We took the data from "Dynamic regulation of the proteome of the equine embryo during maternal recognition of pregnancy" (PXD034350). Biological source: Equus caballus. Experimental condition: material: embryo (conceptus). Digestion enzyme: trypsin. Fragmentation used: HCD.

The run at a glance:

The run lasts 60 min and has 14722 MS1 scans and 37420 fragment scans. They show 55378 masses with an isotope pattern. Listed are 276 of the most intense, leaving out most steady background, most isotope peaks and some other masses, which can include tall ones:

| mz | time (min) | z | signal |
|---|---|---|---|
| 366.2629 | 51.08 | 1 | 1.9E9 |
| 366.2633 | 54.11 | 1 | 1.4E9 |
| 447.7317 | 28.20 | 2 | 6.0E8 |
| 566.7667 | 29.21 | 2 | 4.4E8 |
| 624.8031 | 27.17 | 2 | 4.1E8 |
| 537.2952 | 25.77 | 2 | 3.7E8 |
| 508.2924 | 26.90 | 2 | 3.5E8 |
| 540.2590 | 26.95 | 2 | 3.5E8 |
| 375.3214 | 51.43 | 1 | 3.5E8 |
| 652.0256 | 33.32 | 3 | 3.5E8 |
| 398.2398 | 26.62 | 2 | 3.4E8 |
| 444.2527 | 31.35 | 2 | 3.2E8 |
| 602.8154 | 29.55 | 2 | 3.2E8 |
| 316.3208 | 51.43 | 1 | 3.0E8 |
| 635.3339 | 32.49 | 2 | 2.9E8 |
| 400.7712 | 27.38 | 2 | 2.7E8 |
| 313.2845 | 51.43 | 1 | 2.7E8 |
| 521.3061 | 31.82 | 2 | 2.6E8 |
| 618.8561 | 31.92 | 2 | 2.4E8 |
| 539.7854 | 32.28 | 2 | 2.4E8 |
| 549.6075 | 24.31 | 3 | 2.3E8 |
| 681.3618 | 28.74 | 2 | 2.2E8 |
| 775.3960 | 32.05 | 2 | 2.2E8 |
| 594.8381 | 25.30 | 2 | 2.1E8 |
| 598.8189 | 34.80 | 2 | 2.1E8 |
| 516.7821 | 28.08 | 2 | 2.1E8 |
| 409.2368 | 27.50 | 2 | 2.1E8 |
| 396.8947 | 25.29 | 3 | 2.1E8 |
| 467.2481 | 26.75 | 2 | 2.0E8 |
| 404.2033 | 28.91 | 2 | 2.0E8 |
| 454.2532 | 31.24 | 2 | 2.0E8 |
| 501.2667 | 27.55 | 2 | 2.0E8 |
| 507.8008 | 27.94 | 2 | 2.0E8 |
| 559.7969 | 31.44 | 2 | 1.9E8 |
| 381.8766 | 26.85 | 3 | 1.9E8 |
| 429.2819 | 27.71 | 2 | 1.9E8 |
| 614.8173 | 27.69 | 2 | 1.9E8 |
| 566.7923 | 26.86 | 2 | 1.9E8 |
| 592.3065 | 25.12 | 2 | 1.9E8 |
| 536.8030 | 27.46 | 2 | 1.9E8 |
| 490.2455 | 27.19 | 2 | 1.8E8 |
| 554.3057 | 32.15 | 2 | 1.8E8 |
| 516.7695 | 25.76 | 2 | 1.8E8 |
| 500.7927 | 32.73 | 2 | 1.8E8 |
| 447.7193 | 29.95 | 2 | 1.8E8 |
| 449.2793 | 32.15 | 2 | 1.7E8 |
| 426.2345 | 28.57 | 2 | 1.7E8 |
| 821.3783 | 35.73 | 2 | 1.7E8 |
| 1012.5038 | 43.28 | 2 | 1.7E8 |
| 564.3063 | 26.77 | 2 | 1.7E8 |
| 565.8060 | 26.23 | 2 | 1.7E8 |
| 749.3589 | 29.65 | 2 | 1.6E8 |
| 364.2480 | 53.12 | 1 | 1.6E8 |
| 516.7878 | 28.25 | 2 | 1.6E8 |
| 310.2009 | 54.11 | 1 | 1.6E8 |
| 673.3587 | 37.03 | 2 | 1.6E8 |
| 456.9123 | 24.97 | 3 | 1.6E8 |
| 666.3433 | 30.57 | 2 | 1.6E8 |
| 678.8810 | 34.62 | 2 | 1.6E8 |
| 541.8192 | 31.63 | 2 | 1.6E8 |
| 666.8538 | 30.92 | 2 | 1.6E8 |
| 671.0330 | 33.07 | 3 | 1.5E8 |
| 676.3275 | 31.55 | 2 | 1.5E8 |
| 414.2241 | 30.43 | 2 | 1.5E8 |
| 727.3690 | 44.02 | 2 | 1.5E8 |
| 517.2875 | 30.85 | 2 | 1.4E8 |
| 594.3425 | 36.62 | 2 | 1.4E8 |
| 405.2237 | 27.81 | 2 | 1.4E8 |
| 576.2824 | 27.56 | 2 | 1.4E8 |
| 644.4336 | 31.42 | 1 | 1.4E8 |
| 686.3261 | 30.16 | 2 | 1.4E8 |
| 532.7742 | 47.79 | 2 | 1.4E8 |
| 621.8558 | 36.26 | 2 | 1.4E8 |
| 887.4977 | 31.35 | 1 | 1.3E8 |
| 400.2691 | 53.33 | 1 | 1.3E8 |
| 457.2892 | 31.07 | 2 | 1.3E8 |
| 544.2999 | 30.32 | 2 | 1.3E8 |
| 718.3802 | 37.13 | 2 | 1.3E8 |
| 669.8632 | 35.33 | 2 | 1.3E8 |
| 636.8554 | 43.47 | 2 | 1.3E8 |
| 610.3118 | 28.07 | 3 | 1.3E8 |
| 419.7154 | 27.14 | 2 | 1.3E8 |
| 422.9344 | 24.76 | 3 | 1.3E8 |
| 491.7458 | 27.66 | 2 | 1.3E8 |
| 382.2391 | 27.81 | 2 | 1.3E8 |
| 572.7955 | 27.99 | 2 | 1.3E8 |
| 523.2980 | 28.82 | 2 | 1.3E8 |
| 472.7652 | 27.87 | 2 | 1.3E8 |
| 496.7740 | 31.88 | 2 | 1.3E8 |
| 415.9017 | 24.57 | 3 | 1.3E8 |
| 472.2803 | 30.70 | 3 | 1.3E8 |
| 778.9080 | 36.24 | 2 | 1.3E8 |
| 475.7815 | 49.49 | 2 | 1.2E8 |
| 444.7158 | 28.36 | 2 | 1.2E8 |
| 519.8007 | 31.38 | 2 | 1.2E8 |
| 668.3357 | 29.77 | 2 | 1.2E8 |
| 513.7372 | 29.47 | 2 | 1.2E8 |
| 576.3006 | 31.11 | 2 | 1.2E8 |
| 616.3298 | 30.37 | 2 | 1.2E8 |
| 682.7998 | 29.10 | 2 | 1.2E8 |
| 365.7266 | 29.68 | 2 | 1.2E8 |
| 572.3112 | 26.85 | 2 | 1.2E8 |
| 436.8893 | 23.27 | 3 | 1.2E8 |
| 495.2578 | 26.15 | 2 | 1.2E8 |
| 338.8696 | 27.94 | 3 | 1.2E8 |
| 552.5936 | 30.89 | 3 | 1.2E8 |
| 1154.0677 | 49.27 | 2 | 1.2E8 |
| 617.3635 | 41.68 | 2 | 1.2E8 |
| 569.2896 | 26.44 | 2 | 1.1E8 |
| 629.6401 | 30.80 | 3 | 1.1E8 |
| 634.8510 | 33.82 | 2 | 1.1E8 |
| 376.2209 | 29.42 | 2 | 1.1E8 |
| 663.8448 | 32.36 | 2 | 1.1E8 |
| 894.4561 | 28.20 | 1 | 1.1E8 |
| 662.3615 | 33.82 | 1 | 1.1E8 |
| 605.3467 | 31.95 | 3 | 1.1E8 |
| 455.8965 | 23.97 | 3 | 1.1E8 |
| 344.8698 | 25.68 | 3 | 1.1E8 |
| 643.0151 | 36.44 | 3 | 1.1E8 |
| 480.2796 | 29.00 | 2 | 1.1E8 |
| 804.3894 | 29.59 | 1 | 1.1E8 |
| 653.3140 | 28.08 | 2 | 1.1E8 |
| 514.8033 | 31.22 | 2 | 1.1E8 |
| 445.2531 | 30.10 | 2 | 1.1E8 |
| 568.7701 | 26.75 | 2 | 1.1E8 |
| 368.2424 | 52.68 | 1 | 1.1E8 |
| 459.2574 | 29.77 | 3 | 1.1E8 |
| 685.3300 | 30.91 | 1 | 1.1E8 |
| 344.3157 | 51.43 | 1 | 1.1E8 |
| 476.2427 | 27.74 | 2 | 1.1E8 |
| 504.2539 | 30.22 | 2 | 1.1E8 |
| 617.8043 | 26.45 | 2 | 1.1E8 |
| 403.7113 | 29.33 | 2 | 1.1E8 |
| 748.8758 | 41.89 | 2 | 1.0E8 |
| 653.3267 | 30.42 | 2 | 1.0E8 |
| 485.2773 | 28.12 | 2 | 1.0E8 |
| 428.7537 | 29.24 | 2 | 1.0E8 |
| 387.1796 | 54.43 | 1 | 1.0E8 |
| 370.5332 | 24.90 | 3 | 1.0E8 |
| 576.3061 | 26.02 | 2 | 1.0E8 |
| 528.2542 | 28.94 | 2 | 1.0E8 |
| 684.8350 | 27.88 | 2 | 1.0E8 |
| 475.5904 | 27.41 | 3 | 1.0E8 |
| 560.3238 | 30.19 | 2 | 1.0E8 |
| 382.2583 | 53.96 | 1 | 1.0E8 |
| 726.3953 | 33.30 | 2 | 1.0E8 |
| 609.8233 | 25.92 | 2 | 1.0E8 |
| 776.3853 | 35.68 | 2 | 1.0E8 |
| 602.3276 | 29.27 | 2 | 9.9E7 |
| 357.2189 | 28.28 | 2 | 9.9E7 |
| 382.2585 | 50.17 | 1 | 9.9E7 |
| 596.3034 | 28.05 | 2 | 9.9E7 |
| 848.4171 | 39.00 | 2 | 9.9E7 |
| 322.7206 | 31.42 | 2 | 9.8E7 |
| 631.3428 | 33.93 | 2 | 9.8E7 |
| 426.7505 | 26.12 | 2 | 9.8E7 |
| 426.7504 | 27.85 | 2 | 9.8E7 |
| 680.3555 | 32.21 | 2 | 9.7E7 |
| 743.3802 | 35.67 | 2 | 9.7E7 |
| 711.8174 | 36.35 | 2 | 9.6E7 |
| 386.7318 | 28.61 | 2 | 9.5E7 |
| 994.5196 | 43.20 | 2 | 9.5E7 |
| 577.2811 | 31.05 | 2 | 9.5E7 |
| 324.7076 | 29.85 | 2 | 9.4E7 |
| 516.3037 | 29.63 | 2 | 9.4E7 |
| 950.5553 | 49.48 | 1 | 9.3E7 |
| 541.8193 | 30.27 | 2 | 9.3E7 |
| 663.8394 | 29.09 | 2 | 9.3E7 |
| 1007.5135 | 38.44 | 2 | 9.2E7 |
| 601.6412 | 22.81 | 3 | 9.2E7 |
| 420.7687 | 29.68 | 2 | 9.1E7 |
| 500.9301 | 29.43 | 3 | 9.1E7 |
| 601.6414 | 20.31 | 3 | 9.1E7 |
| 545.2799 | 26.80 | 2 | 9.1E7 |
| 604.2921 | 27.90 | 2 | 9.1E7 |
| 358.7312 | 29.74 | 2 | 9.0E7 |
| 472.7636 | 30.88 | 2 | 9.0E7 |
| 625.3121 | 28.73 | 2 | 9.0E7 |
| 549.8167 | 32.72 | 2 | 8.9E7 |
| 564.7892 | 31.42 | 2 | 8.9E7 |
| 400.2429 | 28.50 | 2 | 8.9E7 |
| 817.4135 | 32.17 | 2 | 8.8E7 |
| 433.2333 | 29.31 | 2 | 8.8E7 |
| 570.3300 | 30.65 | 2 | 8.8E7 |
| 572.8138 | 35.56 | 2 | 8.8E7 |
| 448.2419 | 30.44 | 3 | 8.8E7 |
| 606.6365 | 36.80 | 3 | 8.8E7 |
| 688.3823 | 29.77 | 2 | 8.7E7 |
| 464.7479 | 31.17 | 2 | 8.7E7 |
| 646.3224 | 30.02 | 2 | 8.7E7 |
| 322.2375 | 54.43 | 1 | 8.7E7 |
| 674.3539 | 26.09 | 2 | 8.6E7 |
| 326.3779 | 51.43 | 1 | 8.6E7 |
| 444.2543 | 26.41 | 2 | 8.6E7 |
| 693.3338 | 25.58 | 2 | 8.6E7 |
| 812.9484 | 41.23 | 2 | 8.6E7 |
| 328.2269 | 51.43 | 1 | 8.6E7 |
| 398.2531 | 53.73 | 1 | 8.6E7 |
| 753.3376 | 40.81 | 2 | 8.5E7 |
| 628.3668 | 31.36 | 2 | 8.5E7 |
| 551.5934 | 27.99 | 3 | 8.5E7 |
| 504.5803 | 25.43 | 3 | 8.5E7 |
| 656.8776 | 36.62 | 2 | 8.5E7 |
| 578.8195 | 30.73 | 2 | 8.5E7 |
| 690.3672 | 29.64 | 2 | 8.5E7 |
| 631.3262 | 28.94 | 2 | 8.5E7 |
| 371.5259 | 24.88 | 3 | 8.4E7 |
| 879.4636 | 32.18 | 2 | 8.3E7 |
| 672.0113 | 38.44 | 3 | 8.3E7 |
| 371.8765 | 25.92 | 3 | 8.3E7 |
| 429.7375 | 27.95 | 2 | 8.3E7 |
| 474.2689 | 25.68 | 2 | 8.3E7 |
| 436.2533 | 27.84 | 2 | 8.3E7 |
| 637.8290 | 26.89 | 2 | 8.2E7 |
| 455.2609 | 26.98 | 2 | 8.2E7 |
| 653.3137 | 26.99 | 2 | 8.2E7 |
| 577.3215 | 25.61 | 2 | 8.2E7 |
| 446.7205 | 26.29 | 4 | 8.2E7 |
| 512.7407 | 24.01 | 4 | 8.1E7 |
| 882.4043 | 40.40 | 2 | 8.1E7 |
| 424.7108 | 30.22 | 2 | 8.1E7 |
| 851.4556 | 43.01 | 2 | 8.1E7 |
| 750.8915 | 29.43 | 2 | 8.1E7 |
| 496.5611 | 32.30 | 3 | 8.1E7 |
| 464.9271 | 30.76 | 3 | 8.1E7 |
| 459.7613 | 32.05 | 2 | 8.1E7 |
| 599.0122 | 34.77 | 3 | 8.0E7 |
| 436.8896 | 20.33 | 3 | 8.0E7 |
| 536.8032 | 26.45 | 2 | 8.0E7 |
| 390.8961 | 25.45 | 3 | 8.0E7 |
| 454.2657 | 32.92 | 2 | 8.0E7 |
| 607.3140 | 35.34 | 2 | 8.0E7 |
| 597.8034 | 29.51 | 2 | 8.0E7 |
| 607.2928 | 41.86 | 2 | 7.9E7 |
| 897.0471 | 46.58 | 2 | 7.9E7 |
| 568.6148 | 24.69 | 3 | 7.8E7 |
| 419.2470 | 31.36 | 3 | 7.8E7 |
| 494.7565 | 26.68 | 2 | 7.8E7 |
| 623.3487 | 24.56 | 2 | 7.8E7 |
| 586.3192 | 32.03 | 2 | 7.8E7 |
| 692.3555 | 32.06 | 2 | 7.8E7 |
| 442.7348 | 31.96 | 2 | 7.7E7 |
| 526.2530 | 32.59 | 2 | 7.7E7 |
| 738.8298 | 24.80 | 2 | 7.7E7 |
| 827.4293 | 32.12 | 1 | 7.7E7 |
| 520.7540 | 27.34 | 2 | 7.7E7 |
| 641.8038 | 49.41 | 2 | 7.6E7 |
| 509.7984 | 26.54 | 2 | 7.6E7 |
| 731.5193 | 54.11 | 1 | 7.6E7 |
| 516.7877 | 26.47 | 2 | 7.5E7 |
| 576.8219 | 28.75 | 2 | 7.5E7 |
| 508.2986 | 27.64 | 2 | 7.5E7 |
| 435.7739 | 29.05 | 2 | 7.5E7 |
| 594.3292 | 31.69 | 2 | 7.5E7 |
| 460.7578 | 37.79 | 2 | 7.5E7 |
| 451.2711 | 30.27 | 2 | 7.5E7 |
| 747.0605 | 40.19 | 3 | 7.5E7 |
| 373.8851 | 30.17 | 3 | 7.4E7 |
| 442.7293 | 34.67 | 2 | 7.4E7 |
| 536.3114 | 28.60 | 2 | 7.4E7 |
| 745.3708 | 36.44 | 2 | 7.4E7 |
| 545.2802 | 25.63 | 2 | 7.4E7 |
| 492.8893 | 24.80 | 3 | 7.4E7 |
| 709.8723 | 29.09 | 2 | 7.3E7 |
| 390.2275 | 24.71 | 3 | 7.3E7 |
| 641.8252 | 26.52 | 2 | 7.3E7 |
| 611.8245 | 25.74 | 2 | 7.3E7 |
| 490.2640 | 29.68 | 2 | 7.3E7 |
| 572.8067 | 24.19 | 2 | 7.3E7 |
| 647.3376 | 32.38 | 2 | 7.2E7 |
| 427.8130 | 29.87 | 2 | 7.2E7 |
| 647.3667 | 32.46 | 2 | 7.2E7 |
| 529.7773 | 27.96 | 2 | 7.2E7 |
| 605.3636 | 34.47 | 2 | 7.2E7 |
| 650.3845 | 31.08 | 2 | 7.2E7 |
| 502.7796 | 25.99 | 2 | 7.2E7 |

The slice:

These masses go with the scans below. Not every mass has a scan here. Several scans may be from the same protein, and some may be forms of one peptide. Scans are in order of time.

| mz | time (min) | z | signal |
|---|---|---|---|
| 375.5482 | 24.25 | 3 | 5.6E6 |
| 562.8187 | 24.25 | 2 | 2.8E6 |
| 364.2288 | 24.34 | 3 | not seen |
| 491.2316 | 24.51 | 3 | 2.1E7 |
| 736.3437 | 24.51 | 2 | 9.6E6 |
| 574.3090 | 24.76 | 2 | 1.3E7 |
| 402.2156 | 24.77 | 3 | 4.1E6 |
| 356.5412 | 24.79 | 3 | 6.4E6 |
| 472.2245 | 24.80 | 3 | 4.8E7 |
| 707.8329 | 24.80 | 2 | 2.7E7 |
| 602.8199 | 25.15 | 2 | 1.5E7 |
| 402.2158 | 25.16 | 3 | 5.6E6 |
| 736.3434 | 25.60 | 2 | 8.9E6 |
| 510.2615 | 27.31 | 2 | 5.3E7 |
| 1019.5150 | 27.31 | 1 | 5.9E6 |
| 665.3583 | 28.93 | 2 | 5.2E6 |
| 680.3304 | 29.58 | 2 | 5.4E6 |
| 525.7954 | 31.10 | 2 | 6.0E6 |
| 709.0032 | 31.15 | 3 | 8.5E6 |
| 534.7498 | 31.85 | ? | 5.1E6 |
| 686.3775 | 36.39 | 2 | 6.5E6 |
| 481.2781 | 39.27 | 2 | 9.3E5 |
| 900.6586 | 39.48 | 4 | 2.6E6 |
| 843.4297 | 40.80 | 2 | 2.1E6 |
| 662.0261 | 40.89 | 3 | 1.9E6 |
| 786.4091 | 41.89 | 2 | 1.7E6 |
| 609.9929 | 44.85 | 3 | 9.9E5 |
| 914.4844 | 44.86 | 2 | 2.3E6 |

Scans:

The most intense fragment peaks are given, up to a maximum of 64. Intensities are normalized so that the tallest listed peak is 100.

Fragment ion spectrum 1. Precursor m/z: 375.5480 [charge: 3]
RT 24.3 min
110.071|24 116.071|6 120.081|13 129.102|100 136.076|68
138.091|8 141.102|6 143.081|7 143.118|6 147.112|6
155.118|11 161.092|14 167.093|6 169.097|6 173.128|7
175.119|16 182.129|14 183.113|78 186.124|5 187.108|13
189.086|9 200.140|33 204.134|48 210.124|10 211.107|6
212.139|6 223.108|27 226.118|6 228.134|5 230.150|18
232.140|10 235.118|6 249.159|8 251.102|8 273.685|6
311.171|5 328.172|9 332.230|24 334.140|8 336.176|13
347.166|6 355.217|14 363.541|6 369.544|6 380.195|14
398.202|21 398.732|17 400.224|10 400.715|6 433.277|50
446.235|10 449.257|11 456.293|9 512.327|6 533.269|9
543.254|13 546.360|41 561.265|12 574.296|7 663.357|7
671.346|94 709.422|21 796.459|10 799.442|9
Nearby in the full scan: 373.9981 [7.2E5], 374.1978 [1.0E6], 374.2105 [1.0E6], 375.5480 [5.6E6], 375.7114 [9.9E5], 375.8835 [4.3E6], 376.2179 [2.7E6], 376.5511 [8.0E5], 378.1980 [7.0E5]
Sequence: QVTSYLTKK(+57.02) (tentative); QVTSYLTK(+57.02)K (doubtful)
Too few site-determining ions to place the modification firmly.
Source protein: Cytosolic non-specific dipeptidase (CNDP2, F7B5P1), if the peptide is right
Ion assignments for the first candidate:
mz,ion
204.134,y1
332.230,y2
433.277,y3
546.360,y4
273.685,y4^2
709.422,y5
355.217,y5^2
796.459,y6
398.732,y6^2
449.257,y7^2
228.134,b2
186.124,y1-H2O
187.108,y1-NH3
210.124,b2-H2O
211.107,b2-NH3
311.171,b3-H2O
398.202,b4-H2O
561.265,b5-H2O
200.140,a2
369.544,precursor-H2O^3
136.076,imm(Y)

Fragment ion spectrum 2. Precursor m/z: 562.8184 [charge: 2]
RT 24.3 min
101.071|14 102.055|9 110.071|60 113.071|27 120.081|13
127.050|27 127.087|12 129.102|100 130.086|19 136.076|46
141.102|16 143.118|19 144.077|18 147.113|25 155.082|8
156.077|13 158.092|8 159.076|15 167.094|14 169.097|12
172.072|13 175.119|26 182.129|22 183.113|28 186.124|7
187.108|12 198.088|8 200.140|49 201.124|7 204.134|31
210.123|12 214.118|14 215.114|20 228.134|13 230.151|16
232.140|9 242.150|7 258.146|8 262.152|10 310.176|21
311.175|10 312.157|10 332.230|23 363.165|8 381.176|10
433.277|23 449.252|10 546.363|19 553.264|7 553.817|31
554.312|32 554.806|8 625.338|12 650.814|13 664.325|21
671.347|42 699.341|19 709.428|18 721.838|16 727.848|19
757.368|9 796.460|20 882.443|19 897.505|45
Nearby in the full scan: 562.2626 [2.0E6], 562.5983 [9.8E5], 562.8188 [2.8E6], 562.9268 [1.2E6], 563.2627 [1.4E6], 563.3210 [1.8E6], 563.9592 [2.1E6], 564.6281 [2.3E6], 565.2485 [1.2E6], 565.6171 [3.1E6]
Sequence: QVTSYLTK(+57.02)K (leaning)
Source protein: Cytosolic non-specific dipeptidase (CNDP2, F7B5P1), if the peptide is right
Ion assignments:
mz,ion
147.113,y1
332.230,y2
433.277,y3
546.363,y4
709.428,y5
796.460,y6
897.505,y7
449.252,y7^2
228.134,b2
129.102,y1-H2O
130.086,y1-NH3
210.123,b2-H2O
311.175,b3-H2O
312.157,b3-NH3
101.071,a1
200.140,a2
553.817,precursor-H2O^2
554.312,precursor-NH3^2
136.076,imm(Y)

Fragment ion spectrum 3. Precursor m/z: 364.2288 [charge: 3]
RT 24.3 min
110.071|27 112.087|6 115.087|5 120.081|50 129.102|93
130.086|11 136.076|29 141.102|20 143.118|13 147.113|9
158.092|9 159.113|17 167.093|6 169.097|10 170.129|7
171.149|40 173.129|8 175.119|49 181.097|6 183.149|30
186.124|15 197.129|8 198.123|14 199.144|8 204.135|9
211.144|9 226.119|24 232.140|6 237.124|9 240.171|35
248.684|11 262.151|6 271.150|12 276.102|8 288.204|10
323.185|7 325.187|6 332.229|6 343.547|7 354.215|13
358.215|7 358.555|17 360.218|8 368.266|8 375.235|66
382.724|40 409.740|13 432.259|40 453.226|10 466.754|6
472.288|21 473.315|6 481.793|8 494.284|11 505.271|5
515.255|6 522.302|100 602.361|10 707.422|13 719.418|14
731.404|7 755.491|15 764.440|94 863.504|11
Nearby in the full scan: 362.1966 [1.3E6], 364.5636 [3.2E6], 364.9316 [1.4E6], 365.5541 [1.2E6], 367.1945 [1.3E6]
Sequence: KVVGK(+57.02)FSIR (fairly confident)
Source protein: Cytosolic non-specific dipeptidase (CNDP2, F7B5P1)
Ion assignments:
mz,ion
175.119,y1
288.204,y2
375.235,y3
522.302,y4
707.422,y5
354.215,y5^2
764.440,y6
382.724,y6^2
863.504,y7
432.259,y7^2
481.793,y8^2
158.092,y1-NH3
358.215,y3-NH3
505.271,y4-NH3
211.144,b2-NH3
358.555,precursor-NH3^3
171.149,int. VV-CO
199.144,int. VV
112.087,imm(R-NH3)
120.081,imm(F)

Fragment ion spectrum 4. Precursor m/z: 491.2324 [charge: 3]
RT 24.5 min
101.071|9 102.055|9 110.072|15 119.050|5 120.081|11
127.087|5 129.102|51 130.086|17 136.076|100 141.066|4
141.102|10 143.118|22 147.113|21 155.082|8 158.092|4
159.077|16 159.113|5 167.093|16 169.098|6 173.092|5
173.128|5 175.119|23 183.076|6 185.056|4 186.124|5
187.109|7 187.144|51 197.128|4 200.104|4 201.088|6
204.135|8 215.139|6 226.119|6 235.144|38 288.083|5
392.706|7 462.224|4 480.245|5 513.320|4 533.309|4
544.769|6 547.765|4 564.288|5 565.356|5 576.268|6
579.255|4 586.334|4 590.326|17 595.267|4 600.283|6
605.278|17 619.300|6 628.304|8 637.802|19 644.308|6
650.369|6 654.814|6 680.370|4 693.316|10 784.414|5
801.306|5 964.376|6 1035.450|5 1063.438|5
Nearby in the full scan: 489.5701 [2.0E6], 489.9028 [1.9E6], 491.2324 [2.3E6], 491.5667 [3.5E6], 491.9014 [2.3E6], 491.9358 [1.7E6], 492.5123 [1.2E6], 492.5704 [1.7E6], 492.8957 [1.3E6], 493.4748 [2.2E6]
Sequence: YVDD(+57.02)NQDRYVK (tentative); YVD(+57.02)DNQDRYVK (doubtful)
Too few site-determining ions to place the modification firmly.
Source protein: Cytosolic non-specific dipeptidase (CNDP2, F7B5P1), if the peptide is right
Ion assignments for the first candidate:
mz,ion
147.113,y1
565.356,y4
680.370,y5
547.765,y8^2
605.278,y9^2
654.814,y10^2
1063.438,b8
129.102,y1-H2O
130.086,y1-NH3
235.144,a2
1035.450,a8
101.071,imm(Q)
136.076,imm(Y)

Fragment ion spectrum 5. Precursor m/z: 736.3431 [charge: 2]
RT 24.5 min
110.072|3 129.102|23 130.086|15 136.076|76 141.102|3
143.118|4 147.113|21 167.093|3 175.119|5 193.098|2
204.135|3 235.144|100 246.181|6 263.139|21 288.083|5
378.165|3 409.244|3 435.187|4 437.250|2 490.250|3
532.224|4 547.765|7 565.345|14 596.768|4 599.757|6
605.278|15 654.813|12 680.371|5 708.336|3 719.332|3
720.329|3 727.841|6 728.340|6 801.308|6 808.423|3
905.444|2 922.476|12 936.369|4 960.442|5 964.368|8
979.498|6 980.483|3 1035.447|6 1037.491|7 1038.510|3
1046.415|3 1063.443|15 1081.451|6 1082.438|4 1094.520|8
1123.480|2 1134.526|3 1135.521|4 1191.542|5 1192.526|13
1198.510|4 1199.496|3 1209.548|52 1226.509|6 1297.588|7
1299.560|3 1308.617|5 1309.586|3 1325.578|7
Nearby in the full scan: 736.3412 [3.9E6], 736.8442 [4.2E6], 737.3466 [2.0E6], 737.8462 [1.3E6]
Sequence: none found

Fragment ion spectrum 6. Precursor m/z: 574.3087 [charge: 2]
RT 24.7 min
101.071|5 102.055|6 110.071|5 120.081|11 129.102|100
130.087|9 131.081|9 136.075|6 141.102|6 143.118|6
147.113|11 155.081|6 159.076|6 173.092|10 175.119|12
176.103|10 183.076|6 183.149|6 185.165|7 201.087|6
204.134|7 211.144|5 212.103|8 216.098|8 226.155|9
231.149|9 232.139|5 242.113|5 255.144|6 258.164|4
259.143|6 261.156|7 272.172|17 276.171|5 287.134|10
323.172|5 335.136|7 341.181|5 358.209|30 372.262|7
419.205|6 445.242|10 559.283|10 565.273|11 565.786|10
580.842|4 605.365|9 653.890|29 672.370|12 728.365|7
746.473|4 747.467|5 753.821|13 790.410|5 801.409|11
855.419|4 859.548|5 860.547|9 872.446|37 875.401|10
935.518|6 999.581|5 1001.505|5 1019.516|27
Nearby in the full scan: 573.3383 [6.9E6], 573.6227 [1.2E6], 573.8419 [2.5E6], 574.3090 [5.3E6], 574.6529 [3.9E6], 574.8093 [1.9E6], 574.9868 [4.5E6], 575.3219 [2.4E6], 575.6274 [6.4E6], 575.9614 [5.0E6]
Sequence: KFAELNSPNK (confident)
Source protein: Cytosolic non-specific dipeptidase (CNDP2, F7B5P1)
Ion assignments:
mz,ion
147.113,y1
261.156,y2
358.209,y3
445.242,y4
559.283,y5
672.370,y6
801.409,y7
872.446,y8
1019.516,y9
276.171,b2
790.410,b7
1001.505,b9
129.102,y1-H2O
130.087,y1-NH3
341.181,y3-NH3
855.419,y8-NH3
259.143,b2-NH3
102.055,imm(E)
120.081,imm(F)

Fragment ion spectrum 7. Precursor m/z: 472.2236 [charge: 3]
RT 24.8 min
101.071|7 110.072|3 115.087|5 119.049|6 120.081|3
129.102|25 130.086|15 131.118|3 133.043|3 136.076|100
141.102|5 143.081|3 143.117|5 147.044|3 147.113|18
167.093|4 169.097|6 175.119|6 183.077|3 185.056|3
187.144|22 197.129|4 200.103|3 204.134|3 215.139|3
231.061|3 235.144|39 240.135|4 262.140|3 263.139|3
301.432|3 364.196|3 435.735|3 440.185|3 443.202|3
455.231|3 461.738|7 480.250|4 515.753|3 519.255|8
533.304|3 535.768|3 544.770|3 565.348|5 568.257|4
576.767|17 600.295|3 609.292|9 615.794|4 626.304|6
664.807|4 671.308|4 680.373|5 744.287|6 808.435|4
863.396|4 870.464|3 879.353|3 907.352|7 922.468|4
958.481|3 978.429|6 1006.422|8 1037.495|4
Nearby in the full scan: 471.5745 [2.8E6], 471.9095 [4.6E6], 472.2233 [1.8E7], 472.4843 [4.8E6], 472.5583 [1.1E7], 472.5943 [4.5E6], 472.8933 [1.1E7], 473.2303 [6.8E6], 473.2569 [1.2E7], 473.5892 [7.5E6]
Sequence: YVDDNQDRYVK (confident)
Source protein: Cytosolic non-specific dipeptidase (CNDP2, F7B5P1)
Ion assignments:
mz,ion
147.113,y1
565.348,y4
680.373,y5
808.435,y6
922.468,y7
461.738,y7^2
1037.495,y8
519.255,y8^2
576.767,y9^2
626.304,y10^2
263.139,b2
1006.422,b8
129.102,y1-H2O
130.086,y1-NH3
568.257,y9-NH3^2
235.144,a2
978.429,a8
231.061,int. DD
101.071,imm(Q)
136.076,imm(Y)

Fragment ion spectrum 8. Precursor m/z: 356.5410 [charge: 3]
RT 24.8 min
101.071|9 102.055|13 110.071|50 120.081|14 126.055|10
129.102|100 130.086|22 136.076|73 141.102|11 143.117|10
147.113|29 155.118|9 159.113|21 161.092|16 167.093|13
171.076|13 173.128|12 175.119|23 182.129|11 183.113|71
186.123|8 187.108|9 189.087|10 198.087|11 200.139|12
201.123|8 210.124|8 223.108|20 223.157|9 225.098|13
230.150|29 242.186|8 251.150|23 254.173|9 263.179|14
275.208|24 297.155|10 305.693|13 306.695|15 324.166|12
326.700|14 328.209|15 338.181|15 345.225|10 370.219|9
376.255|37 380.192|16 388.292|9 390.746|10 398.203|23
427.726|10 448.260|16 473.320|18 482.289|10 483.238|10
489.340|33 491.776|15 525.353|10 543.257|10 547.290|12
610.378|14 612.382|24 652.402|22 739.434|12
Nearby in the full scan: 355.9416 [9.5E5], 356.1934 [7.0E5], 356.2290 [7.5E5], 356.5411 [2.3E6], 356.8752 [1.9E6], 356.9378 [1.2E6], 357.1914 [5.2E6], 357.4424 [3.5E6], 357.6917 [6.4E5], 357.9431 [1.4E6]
Sequence: QVTSYLTKK (confident)
Source protein: Cytosolic non-specific dipeptidase (CNDP2, F7B5P1)
Ion assignments:
mz,ion
147.113,y1
275.208,y2
376.255,y3
489.340,y4
652.402,y5
739.434,y6
370.219,y6^2
129.102,y1-H2O
130.086,y1-NH3
210.124,b2-H2O
398.203,b4-H2O
101.071,a1
200.139,a2
136.076,imm(Y)

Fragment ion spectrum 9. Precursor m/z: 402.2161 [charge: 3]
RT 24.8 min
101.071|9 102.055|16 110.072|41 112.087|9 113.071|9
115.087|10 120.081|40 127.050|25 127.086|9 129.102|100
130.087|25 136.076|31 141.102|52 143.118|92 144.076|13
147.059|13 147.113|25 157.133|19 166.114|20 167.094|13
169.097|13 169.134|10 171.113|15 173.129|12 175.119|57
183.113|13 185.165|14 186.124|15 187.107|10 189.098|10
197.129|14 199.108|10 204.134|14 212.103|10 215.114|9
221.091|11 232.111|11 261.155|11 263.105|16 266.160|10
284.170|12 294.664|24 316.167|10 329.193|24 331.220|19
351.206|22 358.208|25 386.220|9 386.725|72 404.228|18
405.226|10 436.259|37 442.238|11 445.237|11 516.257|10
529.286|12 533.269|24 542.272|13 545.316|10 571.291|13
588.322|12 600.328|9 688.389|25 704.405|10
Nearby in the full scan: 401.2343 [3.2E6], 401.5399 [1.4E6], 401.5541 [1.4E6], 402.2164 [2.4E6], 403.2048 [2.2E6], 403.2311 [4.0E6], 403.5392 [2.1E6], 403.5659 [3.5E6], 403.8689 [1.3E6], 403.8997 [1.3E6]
Compared with scan 6, this peptide measures about 57.02 Da heavier. The peaks in common include that scan's y1, y2, y3 and y4.
Sequence: (+57.02)-KFAELNSPNK (leaning); K(+57.02)FAELNSPNK (doubtful)
Too few site-determining ions to place the modification firmly.
Source protein: Cytosolic non-specific dipeptidase (CNDP2, F7B5P1)
Ion assignments for the first candidate:
mz,ion
147.113,y1
261.155,y2
358.208,y3
445.237,y4
186.124,b1
404.228,b3
533.269,b4
129.102,y1-H2O
130.087,y1-NH3
316.167,b2-NH3
386.220,b3-H2O
102.055,imm(E)
120.081,imm(F)

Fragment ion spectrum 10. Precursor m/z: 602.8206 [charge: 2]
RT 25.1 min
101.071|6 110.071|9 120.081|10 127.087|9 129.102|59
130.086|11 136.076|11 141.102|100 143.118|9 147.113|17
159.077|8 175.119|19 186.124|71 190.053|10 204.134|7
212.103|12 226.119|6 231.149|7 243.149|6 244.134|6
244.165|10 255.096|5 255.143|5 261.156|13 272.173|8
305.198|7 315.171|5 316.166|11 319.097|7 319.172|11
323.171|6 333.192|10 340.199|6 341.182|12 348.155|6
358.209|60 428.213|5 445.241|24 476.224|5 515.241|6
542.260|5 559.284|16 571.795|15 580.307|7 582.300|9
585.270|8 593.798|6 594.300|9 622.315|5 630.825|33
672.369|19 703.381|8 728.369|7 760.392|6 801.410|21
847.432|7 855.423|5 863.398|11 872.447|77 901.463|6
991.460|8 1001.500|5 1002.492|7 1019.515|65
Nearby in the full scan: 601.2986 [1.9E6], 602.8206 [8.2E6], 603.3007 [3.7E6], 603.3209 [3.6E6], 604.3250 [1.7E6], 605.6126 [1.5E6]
Compared with scan 6, this peptide measures about 57.02 Da heavier. Shared peaks include that scan's y2, y3, y4, y5, y6, y7, y8 and y9. Moved by the same mass: scan 6's b2 to 333.192, b7 to 847.432.
Sequence: (+57.02)-KFAELNSPNK (fairly confident)
Source protein: Cytosolic non-specific dipeptidase (CNDP2, F7B5P1)
Ion assignments:
mz,ion
147.113,y1
261.156,y2
358.209,y3
445.241,y4
559.284,y5
672.369,y6
801.410,y7
872.447,y8
1019.515,y9
186.124,b1
333.192,b2
760.392,b6
847.432,b7
129.102,y1-H2O
130.086,y1-NH3
340.199,y3-H2O
341.182,y3-NH3
428.213,y4-NH3
542.260,y5-NH3
855.423,y8-NH3
1001.500,y9-H2O
1002.492,y9-NH3
316.166,b2-NH3
315.171,b5-NH3^2
305.198,a2
212.103,int. PN
348.155,int. FAE
120.081,imm(F)

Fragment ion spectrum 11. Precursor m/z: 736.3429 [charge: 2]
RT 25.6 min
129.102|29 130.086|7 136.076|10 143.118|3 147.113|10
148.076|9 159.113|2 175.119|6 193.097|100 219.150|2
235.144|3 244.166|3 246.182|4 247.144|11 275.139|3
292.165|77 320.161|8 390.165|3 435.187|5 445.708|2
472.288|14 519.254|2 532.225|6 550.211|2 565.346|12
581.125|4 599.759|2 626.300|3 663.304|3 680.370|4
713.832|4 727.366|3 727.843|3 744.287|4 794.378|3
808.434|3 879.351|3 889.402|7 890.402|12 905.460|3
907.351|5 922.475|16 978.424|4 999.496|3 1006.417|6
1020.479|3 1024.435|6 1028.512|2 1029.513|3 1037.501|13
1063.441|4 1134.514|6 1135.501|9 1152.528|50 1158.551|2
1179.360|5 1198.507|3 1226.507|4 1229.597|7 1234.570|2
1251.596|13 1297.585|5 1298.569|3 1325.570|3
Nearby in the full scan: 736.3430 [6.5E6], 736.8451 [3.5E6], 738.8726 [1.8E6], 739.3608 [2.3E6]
Sequence: (+57.02)-YVDDNQDRYVK (tentative)
Source protein: Cytosolic non-specific dipeptidase (CNDP2, F7B5P1), if the peptide is right
Ion assignments:
mz,ion
147.113,y1
246.182,y2
565.346,y4
680.370,y5
808.434,y6
922.475,y7
1037.501,y8
519.254,y8^2
1152.528,y9
1251.596,y10
626.300,y10^2
320.161,b2
435.187,b3
550.211,b4
907.351,b7
1063.441,b8
532.225,b8^2
1226.507,b9
1325.570,b10
129.102,y1-H2O
130.086,y1-NH3
1020.479,y8-NH3
1134.514,y9-H2O
1135.501,y9-NH3
1234.570,y10-NH3
193.097,a1
292.165,a2
879.351,a7
1198.507,a9
1297.585,a10
136.076,imm(Y)

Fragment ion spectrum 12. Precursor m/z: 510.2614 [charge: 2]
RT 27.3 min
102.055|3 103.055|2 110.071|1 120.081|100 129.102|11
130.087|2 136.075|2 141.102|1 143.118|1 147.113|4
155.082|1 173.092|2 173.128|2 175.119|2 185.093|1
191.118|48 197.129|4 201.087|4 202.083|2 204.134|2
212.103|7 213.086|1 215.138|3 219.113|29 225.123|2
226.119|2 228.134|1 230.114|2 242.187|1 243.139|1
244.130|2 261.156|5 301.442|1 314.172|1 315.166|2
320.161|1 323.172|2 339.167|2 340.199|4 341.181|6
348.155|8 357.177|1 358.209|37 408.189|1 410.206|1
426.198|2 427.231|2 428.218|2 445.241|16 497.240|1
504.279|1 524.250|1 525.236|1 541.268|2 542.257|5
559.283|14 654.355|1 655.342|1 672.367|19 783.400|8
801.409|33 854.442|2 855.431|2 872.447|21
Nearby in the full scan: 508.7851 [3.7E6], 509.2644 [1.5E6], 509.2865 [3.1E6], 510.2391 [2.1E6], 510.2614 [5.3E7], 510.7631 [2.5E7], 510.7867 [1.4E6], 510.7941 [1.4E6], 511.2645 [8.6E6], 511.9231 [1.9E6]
Relative to scan 6, this peptide measures about 128.09 Da lighter. Recurring here: that scan's y1, y2, y3, y4, y5, y6, y7 and y8.
Sequence: FAELNSPNK (confident)
Source protein: Cytosolic non-specific dipeptidase (CNDP2, F7B5P1)
Ion assignments:
mz,ion
147.113,y1
261.156,y2
358.209,y3
445.241,y4
559.283,y5
672.367,y6
801.409,y7
872.447,y8
219.113,b2
348.155,b3
129.102,y1-H2O
130.087,y1-NH3
244.130,y2-NH3
340.199,y3-H2O
341.181,y3-NH3
427.231,y4-H2O
428.218,y4-NH3
541.268,y5-H2O
542.257,y5-NH3
654.355,y6-H2O
655.342,y6-NH3
783.400,y7-H2O
854.442,y8-H2O
191.118,a2
320.161,a3
173.092,int. AE-CO
185.093,int. SP
201.087,int. AE
202.083,int. NS
212.103,int. PN
228.134,int. LN
314.172,int. AEL
315.166,int. LNS
339.167,int. ELN-H2O
357.177,int. ELN
102.055,imm(E)
120.081,imm(F)

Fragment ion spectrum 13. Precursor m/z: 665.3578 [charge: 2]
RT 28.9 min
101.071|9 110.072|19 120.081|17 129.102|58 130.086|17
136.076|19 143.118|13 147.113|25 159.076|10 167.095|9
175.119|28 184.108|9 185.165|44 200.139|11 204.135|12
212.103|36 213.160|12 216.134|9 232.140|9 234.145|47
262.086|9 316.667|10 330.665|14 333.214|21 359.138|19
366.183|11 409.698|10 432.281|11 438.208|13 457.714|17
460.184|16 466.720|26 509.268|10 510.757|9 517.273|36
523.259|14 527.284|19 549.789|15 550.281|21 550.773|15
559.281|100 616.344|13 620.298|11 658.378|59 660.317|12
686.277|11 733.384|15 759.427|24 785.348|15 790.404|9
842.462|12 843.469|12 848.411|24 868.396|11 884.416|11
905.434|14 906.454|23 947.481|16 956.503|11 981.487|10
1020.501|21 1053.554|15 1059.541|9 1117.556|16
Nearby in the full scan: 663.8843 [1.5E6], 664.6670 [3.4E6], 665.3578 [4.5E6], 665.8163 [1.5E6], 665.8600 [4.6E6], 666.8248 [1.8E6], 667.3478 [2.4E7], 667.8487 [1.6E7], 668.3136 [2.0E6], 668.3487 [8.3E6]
Sequence: LVPNM(+15.99)TPEVVSK (confident)
Source protein: Cytosolic non-specific dipeptidase (CNDP2, F7B5P1)
Ion assignments:
mz,ion
147.113,y1
234.145,y2
333.214,y3
432.281,y4
658.378,y6
759.427,y7
906.454,y8
1020.501,y9
510.757,y9^2
1117.556,y10
559.281,y10^2
213.160,b2
129.102,y1-H2O
130.086,y1-NH3
216.134,y2-H2O
842.462,y8-CH4SO
956.503,y9-CH4SO
1053.554,y10-CH4SO
527.284,y10-CH4SO^2
550.281,y10-H2O^2
550.773,y10-NH3^2
185.165,a2
359.138,int. PNM(+15.99)
460.184,int. PNM(+15.99)T
686.277,int. PNM(+15.99)TPE
843.469,y8-CH4SO+i

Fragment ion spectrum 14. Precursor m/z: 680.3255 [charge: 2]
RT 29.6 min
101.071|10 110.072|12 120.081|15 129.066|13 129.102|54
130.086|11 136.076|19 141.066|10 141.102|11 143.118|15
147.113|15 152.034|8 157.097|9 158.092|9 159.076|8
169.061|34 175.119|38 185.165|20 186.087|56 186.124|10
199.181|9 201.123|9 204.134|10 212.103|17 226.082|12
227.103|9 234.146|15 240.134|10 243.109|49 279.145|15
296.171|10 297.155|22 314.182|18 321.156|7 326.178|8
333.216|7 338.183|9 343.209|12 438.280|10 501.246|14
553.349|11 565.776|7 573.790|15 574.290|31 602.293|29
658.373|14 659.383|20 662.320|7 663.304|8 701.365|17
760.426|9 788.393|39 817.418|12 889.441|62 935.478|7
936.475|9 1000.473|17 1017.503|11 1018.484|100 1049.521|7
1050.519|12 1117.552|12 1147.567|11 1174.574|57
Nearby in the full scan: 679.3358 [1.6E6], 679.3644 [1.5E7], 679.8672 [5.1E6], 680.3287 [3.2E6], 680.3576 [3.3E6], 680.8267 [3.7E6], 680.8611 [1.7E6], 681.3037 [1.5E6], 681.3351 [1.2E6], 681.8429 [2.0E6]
Sequence: GQGVETSVTYYR (fairly confident)
Source protein: Cytochrome b5 (CYB5B, F7CC72)
Ion assignments:
mz,ion
175.119,y1
338.183,y2
501.246,y3
602.293,y4
701.365,y5
788.393,y6
889.441,y7
1018.484,y8
1117.552,y9
1174.574,y10
186.087,b2
243.109,b3
321.156,y2-NH3
1000.473,y8-H2O
169.061,b2-NH3
226.082,b3-NH3
158.092,a2
129.102,int. GV-CO
157.097,int. GV
201.123,int. VT
101.071,imm(Q)
136.076,imm(Y)

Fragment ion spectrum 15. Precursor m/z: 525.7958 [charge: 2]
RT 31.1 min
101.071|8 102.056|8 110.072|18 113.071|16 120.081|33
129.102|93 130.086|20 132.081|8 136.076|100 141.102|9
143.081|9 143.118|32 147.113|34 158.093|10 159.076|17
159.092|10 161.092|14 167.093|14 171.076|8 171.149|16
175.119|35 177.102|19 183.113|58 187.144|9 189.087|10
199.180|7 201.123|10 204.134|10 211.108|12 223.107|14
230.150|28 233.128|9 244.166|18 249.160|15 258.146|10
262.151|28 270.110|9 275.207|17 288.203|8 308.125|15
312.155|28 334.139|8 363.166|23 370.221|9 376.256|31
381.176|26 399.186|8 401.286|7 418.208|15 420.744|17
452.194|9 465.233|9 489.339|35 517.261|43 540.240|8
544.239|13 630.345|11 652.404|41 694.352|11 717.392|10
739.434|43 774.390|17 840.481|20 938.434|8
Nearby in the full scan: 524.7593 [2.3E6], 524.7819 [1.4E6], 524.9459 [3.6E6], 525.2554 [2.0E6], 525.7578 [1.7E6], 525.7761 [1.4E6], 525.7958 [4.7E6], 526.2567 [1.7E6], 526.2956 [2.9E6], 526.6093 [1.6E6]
Against scan 8, the neutral mass is about 17.02 Da lighter. Shared peaks include scan 8's y1, y2, y3, y4, y5, y6 and y6^2.
Sequence: (-17.03)-QVTSYLTKK (confident)
Source protein: Cytosolic non-specific dipeptidase (CNDP2, F7B5P1)
Ion assignments:
mz,ion
147.113,y1
275.207,y2
376.256,y3
489.339,y4
652.404,y5
739.434,y6
370.221,y6^2
840.481,y7
420.744,y7^2
211.108,b2
312.155,b3
399.186,b4
129.102,y1-H2O
130.086,y1-NH3
381.176,b4-H2O
544.239,b5-H2O
183.113,a2
161.092,int. TS-CO
171.076,int. TS-H2O
189.087,int. TS
201.123,int. VT
230.150,int. TK
465.233,int. TSYL
101.071,imm(Q)
136.076,imm(Y)

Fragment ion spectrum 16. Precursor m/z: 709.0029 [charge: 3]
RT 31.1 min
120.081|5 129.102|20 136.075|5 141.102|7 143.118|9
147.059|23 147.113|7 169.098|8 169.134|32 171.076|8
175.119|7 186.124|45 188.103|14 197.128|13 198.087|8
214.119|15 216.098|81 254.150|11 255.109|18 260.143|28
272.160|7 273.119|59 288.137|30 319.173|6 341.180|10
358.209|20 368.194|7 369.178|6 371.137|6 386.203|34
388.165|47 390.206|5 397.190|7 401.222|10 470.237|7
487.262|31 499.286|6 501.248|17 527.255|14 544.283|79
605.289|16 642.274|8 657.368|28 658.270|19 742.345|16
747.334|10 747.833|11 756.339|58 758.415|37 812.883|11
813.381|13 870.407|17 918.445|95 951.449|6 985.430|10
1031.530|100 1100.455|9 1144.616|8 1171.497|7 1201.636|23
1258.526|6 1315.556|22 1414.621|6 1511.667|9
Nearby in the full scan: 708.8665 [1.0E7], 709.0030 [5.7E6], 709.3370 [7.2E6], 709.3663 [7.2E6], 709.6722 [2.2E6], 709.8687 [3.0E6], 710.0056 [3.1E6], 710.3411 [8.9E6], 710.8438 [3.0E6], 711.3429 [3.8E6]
Sequence: (+43.01)-NVMLLPVGSADDGAHSQNEK (doubtful)
Source protein: Cytosolic non-specific dipeptidase (CNDP2, F7B5P1), if the peptide is right
Ion assignments:
mz,ion
147.113,y1
605.289,y5
742.345,y6
813.381,y7
870.407,y8
985.430,y9
1100.455,y10
1171.497,y11
1258.526,y12
1315.556,y13
1414.621,y14
1511.667,y15
756.339,y15^2
812.883,y16^2
388.165,b3
501.248,b4
129.102,y1-H2O
747.334,y15-H2O^2
747.833,y15-NH3^2
371.137,b3-NH3
198.087,int. GSA-H2O
216.098,int. GSA
254.150,int. PVG
341.180,int. PVGS

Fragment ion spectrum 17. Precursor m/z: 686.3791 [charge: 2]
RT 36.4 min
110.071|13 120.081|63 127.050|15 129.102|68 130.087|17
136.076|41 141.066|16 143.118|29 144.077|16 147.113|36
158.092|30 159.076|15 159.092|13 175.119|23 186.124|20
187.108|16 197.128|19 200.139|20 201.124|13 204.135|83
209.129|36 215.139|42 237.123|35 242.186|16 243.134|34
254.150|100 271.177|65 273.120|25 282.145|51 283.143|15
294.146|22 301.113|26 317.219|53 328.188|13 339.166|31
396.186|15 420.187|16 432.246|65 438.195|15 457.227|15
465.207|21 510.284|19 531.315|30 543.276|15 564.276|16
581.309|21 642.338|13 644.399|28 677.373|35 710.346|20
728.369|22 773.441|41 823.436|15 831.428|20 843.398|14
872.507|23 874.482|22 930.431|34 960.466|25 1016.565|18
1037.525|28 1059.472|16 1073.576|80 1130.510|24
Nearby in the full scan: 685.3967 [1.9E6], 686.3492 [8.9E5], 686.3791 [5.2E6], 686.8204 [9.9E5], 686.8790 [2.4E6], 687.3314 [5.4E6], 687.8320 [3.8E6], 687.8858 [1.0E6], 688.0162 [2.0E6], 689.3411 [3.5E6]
Sequence: no peptide assigned

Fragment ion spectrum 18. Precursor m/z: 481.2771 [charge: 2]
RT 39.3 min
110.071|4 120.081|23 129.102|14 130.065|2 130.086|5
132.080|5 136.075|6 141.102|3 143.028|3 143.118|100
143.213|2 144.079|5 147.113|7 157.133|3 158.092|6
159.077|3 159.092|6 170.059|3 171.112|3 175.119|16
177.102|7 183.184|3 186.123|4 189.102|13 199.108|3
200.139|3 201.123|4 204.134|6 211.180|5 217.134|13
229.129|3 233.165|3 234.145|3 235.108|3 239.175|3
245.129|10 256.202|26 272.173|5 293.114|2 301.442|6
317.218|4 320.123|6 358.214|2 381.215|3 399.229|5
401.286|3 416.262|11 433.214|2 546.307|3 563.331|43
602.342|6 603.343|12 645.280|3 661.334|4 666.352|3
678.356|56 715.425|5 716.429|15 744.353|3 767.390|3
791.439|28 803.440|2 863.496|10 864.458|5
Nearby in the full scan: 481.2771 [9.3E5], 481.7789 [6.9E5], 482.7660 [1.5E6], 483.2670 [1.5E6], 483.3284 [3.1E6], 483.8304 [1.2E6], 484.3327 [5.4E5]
Sequence: (+57.02)-LIDFGLAR (doubtful); (+57.02)-IIDFGLAR (doubtful); (+57.02)-ILDFGLAR (doubtful)
I/L variants: identical fragment masses.
Source protein: Mitogen-activated protein kinase 14 (MAPK14, A0A9L0RKD4)
Ion assignments for the first candidate:
mz,ion
175.119,y1
416.262,y4
563.331,y5
678.356,y6
791.439,y7
171.112,b1
399.229,b3
158.092,y1-NH3
229.129,y2-NH3
546.307,y5-NH3
661.334,y6-NH3
381.215,b3-H2O
143.118,a1
256.202,a2
320.123,int. DFG
120.081,imm(F)

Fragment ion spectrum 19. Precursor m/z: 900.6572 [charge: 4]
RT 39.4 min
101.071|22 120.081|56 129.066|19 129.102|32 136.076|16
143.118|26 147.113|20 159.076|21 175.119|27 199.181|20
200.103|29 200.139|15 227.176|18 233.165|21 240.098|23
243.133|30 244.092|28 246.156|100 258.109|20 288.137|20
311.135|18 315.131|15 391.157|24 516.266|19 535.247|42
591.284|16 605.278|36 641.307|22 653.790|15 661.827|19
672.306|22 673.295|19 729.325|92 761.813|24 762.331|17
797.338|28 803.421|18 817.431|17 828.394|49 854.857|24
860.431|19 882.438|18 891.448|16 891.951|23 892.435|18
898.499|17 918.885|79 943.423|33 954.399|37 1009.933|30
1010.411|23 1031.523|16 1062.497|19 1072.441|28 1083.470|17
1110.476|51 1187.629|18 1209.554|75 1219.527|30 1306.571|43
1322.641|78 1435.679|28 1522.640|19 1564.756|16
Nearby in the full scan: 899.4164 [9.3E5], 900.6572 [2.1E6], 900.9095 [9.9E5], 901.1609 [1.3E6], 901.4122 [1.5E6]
Sequence: FLNEHPGGEEVLLEQAGADASESFEDVGHSSDAR (confident)
Source protein: Cytochrome b5 (CYB5B, F7CC72)
Ion assignments:
mz,ion
175.119,y1
246.156,y2
535.247,y5
672.306,y6
729.325,y7
828.394,y8
943.423,y9
1219.527,y11
1306.571,y12
653.790,y12^2
1522.640,y14
761.813,y14^2
797.338,y15^2
854.857,y16^2
918.885,y18^2
954.399,y19^2
641.307,b5
1110.476,b10
1209.554,b11
605.278,b11^2
1322.641,b12
661.827,b12^2
1564.756,b14
882.438,b16^2
1009.933,y20-NH3^2
233.165,a2
129.066,int. AG
159.076,int. AS
199.181,int. LL-CO
200.103,int. QA
227.176,int. LL
240.098,int. EQ-H2O
243.133,int. LE
244.092,int. NE
258.109,int. EQ
315.131,int. AGAD
101.071,imm(Q)
120.081,imm(F)

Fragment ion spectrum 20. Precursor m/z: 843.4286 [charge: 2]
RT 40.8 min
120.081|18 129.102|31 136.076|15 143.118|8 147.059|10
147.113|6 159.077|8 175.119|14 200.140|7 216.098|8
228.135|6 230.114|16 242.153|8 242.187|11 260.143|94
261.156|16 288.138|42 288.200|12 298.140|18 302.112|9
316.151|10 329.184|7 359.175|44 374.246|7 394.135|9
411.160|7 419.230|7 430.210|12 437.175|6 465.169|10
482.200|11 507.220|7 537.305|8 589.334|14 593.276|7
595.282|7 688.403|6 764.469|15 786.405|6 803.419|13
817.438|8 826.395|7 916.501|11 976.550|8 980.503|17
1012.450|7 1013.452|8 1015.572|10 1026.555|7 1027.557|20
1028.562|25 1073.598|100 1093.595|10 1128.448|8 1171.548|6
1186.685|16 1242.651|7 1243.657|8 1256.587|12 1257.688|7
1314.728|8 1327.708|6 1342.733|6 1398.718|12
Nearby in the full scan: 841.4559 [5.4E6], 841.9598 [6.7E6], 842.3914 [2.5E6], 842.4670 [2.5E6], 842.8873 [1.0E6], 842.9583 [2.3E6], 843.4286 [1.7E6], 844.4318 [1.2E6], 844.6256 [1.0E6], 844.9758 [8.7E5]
Sequence: (+43.01)-MLAAYLYEVSQLKN (fairly confident)
Source protein: Cytosolic non-specific dipeptidase (CNDP2, F7B5P1)
Ion assignments:
mz,ion
261.156,y2
374.246,y3
589.334,y5
688.403,y6
817.438,y7
980.503,y8
1093.595,y9
1327.708,y11
1398.718,y12
288.138,b2
359.175,b3
430.210,b4
593.276,b5
147.059,a1
260.143,a2
298.140,int. EVS-H2O
316.151,int. EVS
329.184,int. SQL
419.230,int. LAAY
136.076,imm(Y)

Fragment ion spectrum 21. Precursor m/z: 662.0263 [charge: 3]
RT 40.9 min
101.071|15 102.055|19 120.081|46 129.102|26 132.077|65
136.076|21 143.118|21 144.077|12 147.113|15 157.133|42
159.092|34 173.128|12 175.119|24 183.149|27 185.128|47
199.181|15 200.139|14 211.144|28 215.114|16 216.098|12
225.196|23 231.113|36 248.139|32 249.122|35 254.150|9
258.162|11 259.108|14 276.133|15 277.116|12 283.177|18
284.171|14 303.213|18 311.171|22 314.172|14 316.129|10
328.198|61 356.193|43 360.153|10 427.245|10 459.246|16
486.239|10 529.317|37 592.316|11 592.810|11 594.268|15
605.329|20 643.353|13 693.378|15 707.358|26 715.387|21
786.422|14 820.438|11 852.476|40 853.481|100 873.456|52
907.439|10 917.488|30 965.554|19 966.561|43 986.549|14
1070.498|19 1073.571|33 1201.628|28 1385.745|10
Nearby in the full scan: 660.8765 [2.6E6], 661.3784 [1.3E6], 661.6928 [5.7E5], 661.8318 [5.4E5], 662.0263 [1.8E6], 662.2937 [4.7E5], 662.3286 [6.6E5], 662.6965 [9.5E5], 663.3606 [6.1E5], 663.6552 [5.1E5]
Sequence: LAEWVAIQSISAWPEKR (confident)
Source protein: Cytosolic non-specific dipeptidase (CNDP2, F7B5P1)
Ion assignments:
mz,ion
175.119,y1
303.213,y2
715.387,y5
786.422,y6
873.456,y7
986.549,y8
1073.571,y9
1201.628,y10
1385.745,y12
693.378,y12^2
185.128,b2
314.172,b3
592.316,y10-H2O^2
592.810,y10-NH3^2
157.133,a2
101.071,imm(Q)
102.055,imm(E)
159.092,imm(W)

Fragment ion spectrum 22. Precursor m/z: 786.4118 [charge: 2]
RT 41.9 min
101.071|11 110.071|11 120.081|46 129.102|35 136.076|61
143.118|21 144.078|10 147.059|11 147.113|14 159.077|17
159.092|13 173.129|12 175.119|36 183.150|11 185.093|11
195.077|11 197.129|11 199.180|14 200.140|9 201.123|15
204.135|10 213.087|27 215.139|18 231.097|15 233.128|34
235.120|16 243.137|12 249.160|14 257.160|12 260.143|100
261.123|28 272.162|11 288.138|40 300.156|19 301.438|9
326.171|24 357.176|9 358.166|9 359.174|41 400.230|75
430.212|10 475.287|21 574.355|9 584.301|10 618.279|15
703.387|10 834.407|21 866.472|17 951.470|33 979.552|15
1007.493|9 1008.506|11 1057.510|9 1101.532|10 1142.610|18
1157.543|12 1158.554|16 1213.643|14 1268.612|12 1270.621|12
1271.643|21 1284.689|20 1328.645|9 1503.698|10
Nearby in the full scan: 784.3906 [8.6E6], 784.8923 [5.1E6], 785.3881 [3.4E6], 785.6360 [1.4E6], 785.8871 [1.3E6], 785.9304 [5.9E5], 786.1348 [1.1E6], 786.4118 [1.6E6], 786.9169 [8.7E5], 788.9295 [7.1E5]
Compared with scan 20, the neutral mass is about 114.03 Da lighter. Recurring here: that scan's b2, b3 and b4. Moved by the same mass: scan 20's y6 to 574.355 (y5 here), y8 to 866.472 (y7 here), y9 to 979.552 (y8 here), y12 to 1284.689 (y11 here).
Sequence: (+43.01)-MLAAYLYEVSQLK (leaning)
Source protein: Cytosolic non-specific dipeptidase (CNDP2, F7B5P1), if the peptide is right
Ion assignments:
mz,ion
147.113,y1
475.287,y4
574.355,y5
866.472,y7
979.552,y8
1142.610,y9
1213.643,y10
1284.689,y11
288.138,b2
359.174,b3
430.212,b4
129.102,y1-H2O
147.059,a1
260.143,a2
101.071,imm(Q)
136.076,imm(Y)

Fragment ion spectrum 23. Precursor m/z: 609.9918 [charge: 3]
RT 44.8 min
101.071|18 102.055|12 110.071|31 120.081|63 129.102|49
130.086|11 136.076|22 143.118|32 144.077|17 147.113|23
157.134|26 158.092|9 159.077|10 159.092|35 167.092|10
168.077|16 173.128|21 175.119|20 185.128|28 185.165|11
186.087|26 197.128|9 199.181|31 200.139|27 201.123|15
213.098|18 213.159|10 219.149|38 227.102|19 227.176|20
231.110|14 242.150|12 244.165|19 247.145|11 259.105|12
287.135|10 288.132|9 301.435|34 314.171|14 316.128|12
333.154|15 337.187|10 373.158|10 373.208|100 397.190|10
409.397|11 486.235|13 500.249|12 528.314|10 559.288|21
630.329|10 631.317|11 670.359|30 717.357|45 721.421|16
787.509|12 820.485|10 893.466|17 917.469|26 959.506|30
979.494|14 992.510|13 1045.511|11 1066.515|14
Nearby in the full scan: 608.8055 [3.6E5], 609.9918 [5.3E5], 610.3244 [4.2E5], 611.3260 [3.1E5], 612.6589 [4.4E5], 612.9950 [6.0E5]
Compared with scan 21, the neutral mass is about 156.10 Da lighter. Recurring here: scan 21's b2 and b3. Shifted by that mass: that scan's y2 to 147.113 (y1 here), y5 to 559.288 (y4 here), y6 to 630.329 (y5 here), y7 to 717.357 (y6 here), y9 to 917.469 (y8 here).
Sequence: LAEWVAIQSISAWPEK (confident)
Source protein: Cytosolic non-specific dipeptidase (CNDP2, F7B5P1)
Ion assignments:
mz,ion
147.113,y1
373.208,y3
559.288,y4
630.329,y5
717.357,y6
917.469,y8
185.128,b2
314.171,b3
500.249,b4
670.359,b6
129.102,y1-H2O
130.086,y1-NH3
157.134,a2
486.235,int. AEWV
101.071,imm(Q)
102.055,imm(E)
159.092,imm(W)

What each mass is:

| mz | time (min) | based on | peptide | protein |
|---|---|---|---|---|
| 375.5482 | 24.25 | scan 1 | QVTSYLTKK(+57.02) (uncertain) | CNDP2, if the peptide is right |
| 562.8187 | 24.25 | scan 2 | QVTSYLTK(+57.02)K (uncertain) | CNDP2, if the peptide is right |
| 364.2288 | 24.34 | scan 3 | KVVGK(+57.02)FSIR | CNDP2 |
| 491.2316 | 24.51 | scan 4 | YVDD(+57.02)NQDRYVK (uncertain) | CNDP2, if the peptide is right |
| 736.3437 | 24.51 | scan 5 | unlabelled | - |
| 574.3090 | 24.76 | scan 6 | KFAELNSPNK | CNDP2 |
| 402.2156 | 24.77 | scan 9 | (+57.02)-KFAELNSPNK (site uncertain) | CNDP2 |
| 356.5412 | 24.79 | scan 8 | QVTSYLTKK | CNDP2 |
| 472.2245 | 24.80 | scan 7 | YVDDNQDRYVK | CNDP2 |
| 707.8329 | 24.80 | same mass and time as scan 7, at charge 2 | YVDDNQDRYVK | CNDP2 |
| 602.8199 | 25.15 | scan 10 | (+57.02)-KFAELNSPNK | CNDP2 |
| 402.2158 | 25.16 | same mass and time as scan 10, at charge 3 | (+57.02)-KFAELNSPNK | CNDP2 |
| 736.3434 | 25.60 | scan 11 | (+57.02)-YVDDNQDRYVK (only a guess) | CNDP2, if the peptide is right |
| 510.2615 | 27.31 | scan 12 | FAELNSPNK | CNDP2 |
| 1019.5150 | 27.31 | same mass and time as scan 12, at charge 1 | FAELNSPNK | CNDP2 |
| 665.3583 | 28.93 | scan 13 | LVPNM(+15.99)TPEVVSK | CNDP2 |
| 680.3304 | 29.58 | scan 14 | GQGVETSVTYYR | CYB5B |
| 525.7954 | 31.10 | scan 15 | (-17.03)-QVTSYLTKK | CNDP2 |
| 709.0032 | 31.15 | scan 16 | (+43.01)-NVMLLPVGSADDGAHSQNEK (only a guess) | CNDP2, if the peptide is right |
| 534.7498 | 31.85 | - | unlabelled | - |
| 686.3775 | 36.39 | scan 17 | unlabelled | - |
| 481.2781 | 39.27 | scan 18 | (+57.02)-LIDFGLAR (I or L uncertain) | MAPK14 |
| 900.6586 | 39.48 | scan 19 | FLNEHPGGEEVLLEQAGADASESFEDVGHSSDAR | CYB5B |
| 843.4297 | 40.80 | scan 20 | (+43.01)-MLAAYLYEVSQLKN | CNDP2 |
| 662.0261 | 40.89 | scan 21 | LAEWVAIQSISAWPEKR | CNDP2 |
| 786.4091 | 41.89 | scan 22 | (+43.01)-MLAAYLYEVSQLK (uncertain) | CNDP2, if the peptide is right |
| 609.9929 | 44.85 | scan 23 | LAEWVAIQSISAWPEK | CNDP2 |
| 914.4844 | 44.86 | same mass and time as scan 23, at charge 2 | LAEWVAIQSISAWPEK | CNDP2 |

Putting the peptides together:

- Scans 3, 6, 7, 8, 9, 10, 12, 13, 15, 20, 21 and 23: 9 peptides of Cytosolic non-specific dipeptidase (CNDP2, F7B5P1). These scans cover residues 10-20, 22-38, 335-373 and 462-475 of its 475 residues. Scans 1, 2, 4, 11, 16 and 22 may belong here too.
- Scans 14 and 19: 2 peptides of Cytochrome b5 (CYB5B, F7CC72). These scans cover residues 13-24 and 51-84 of its 145 residues.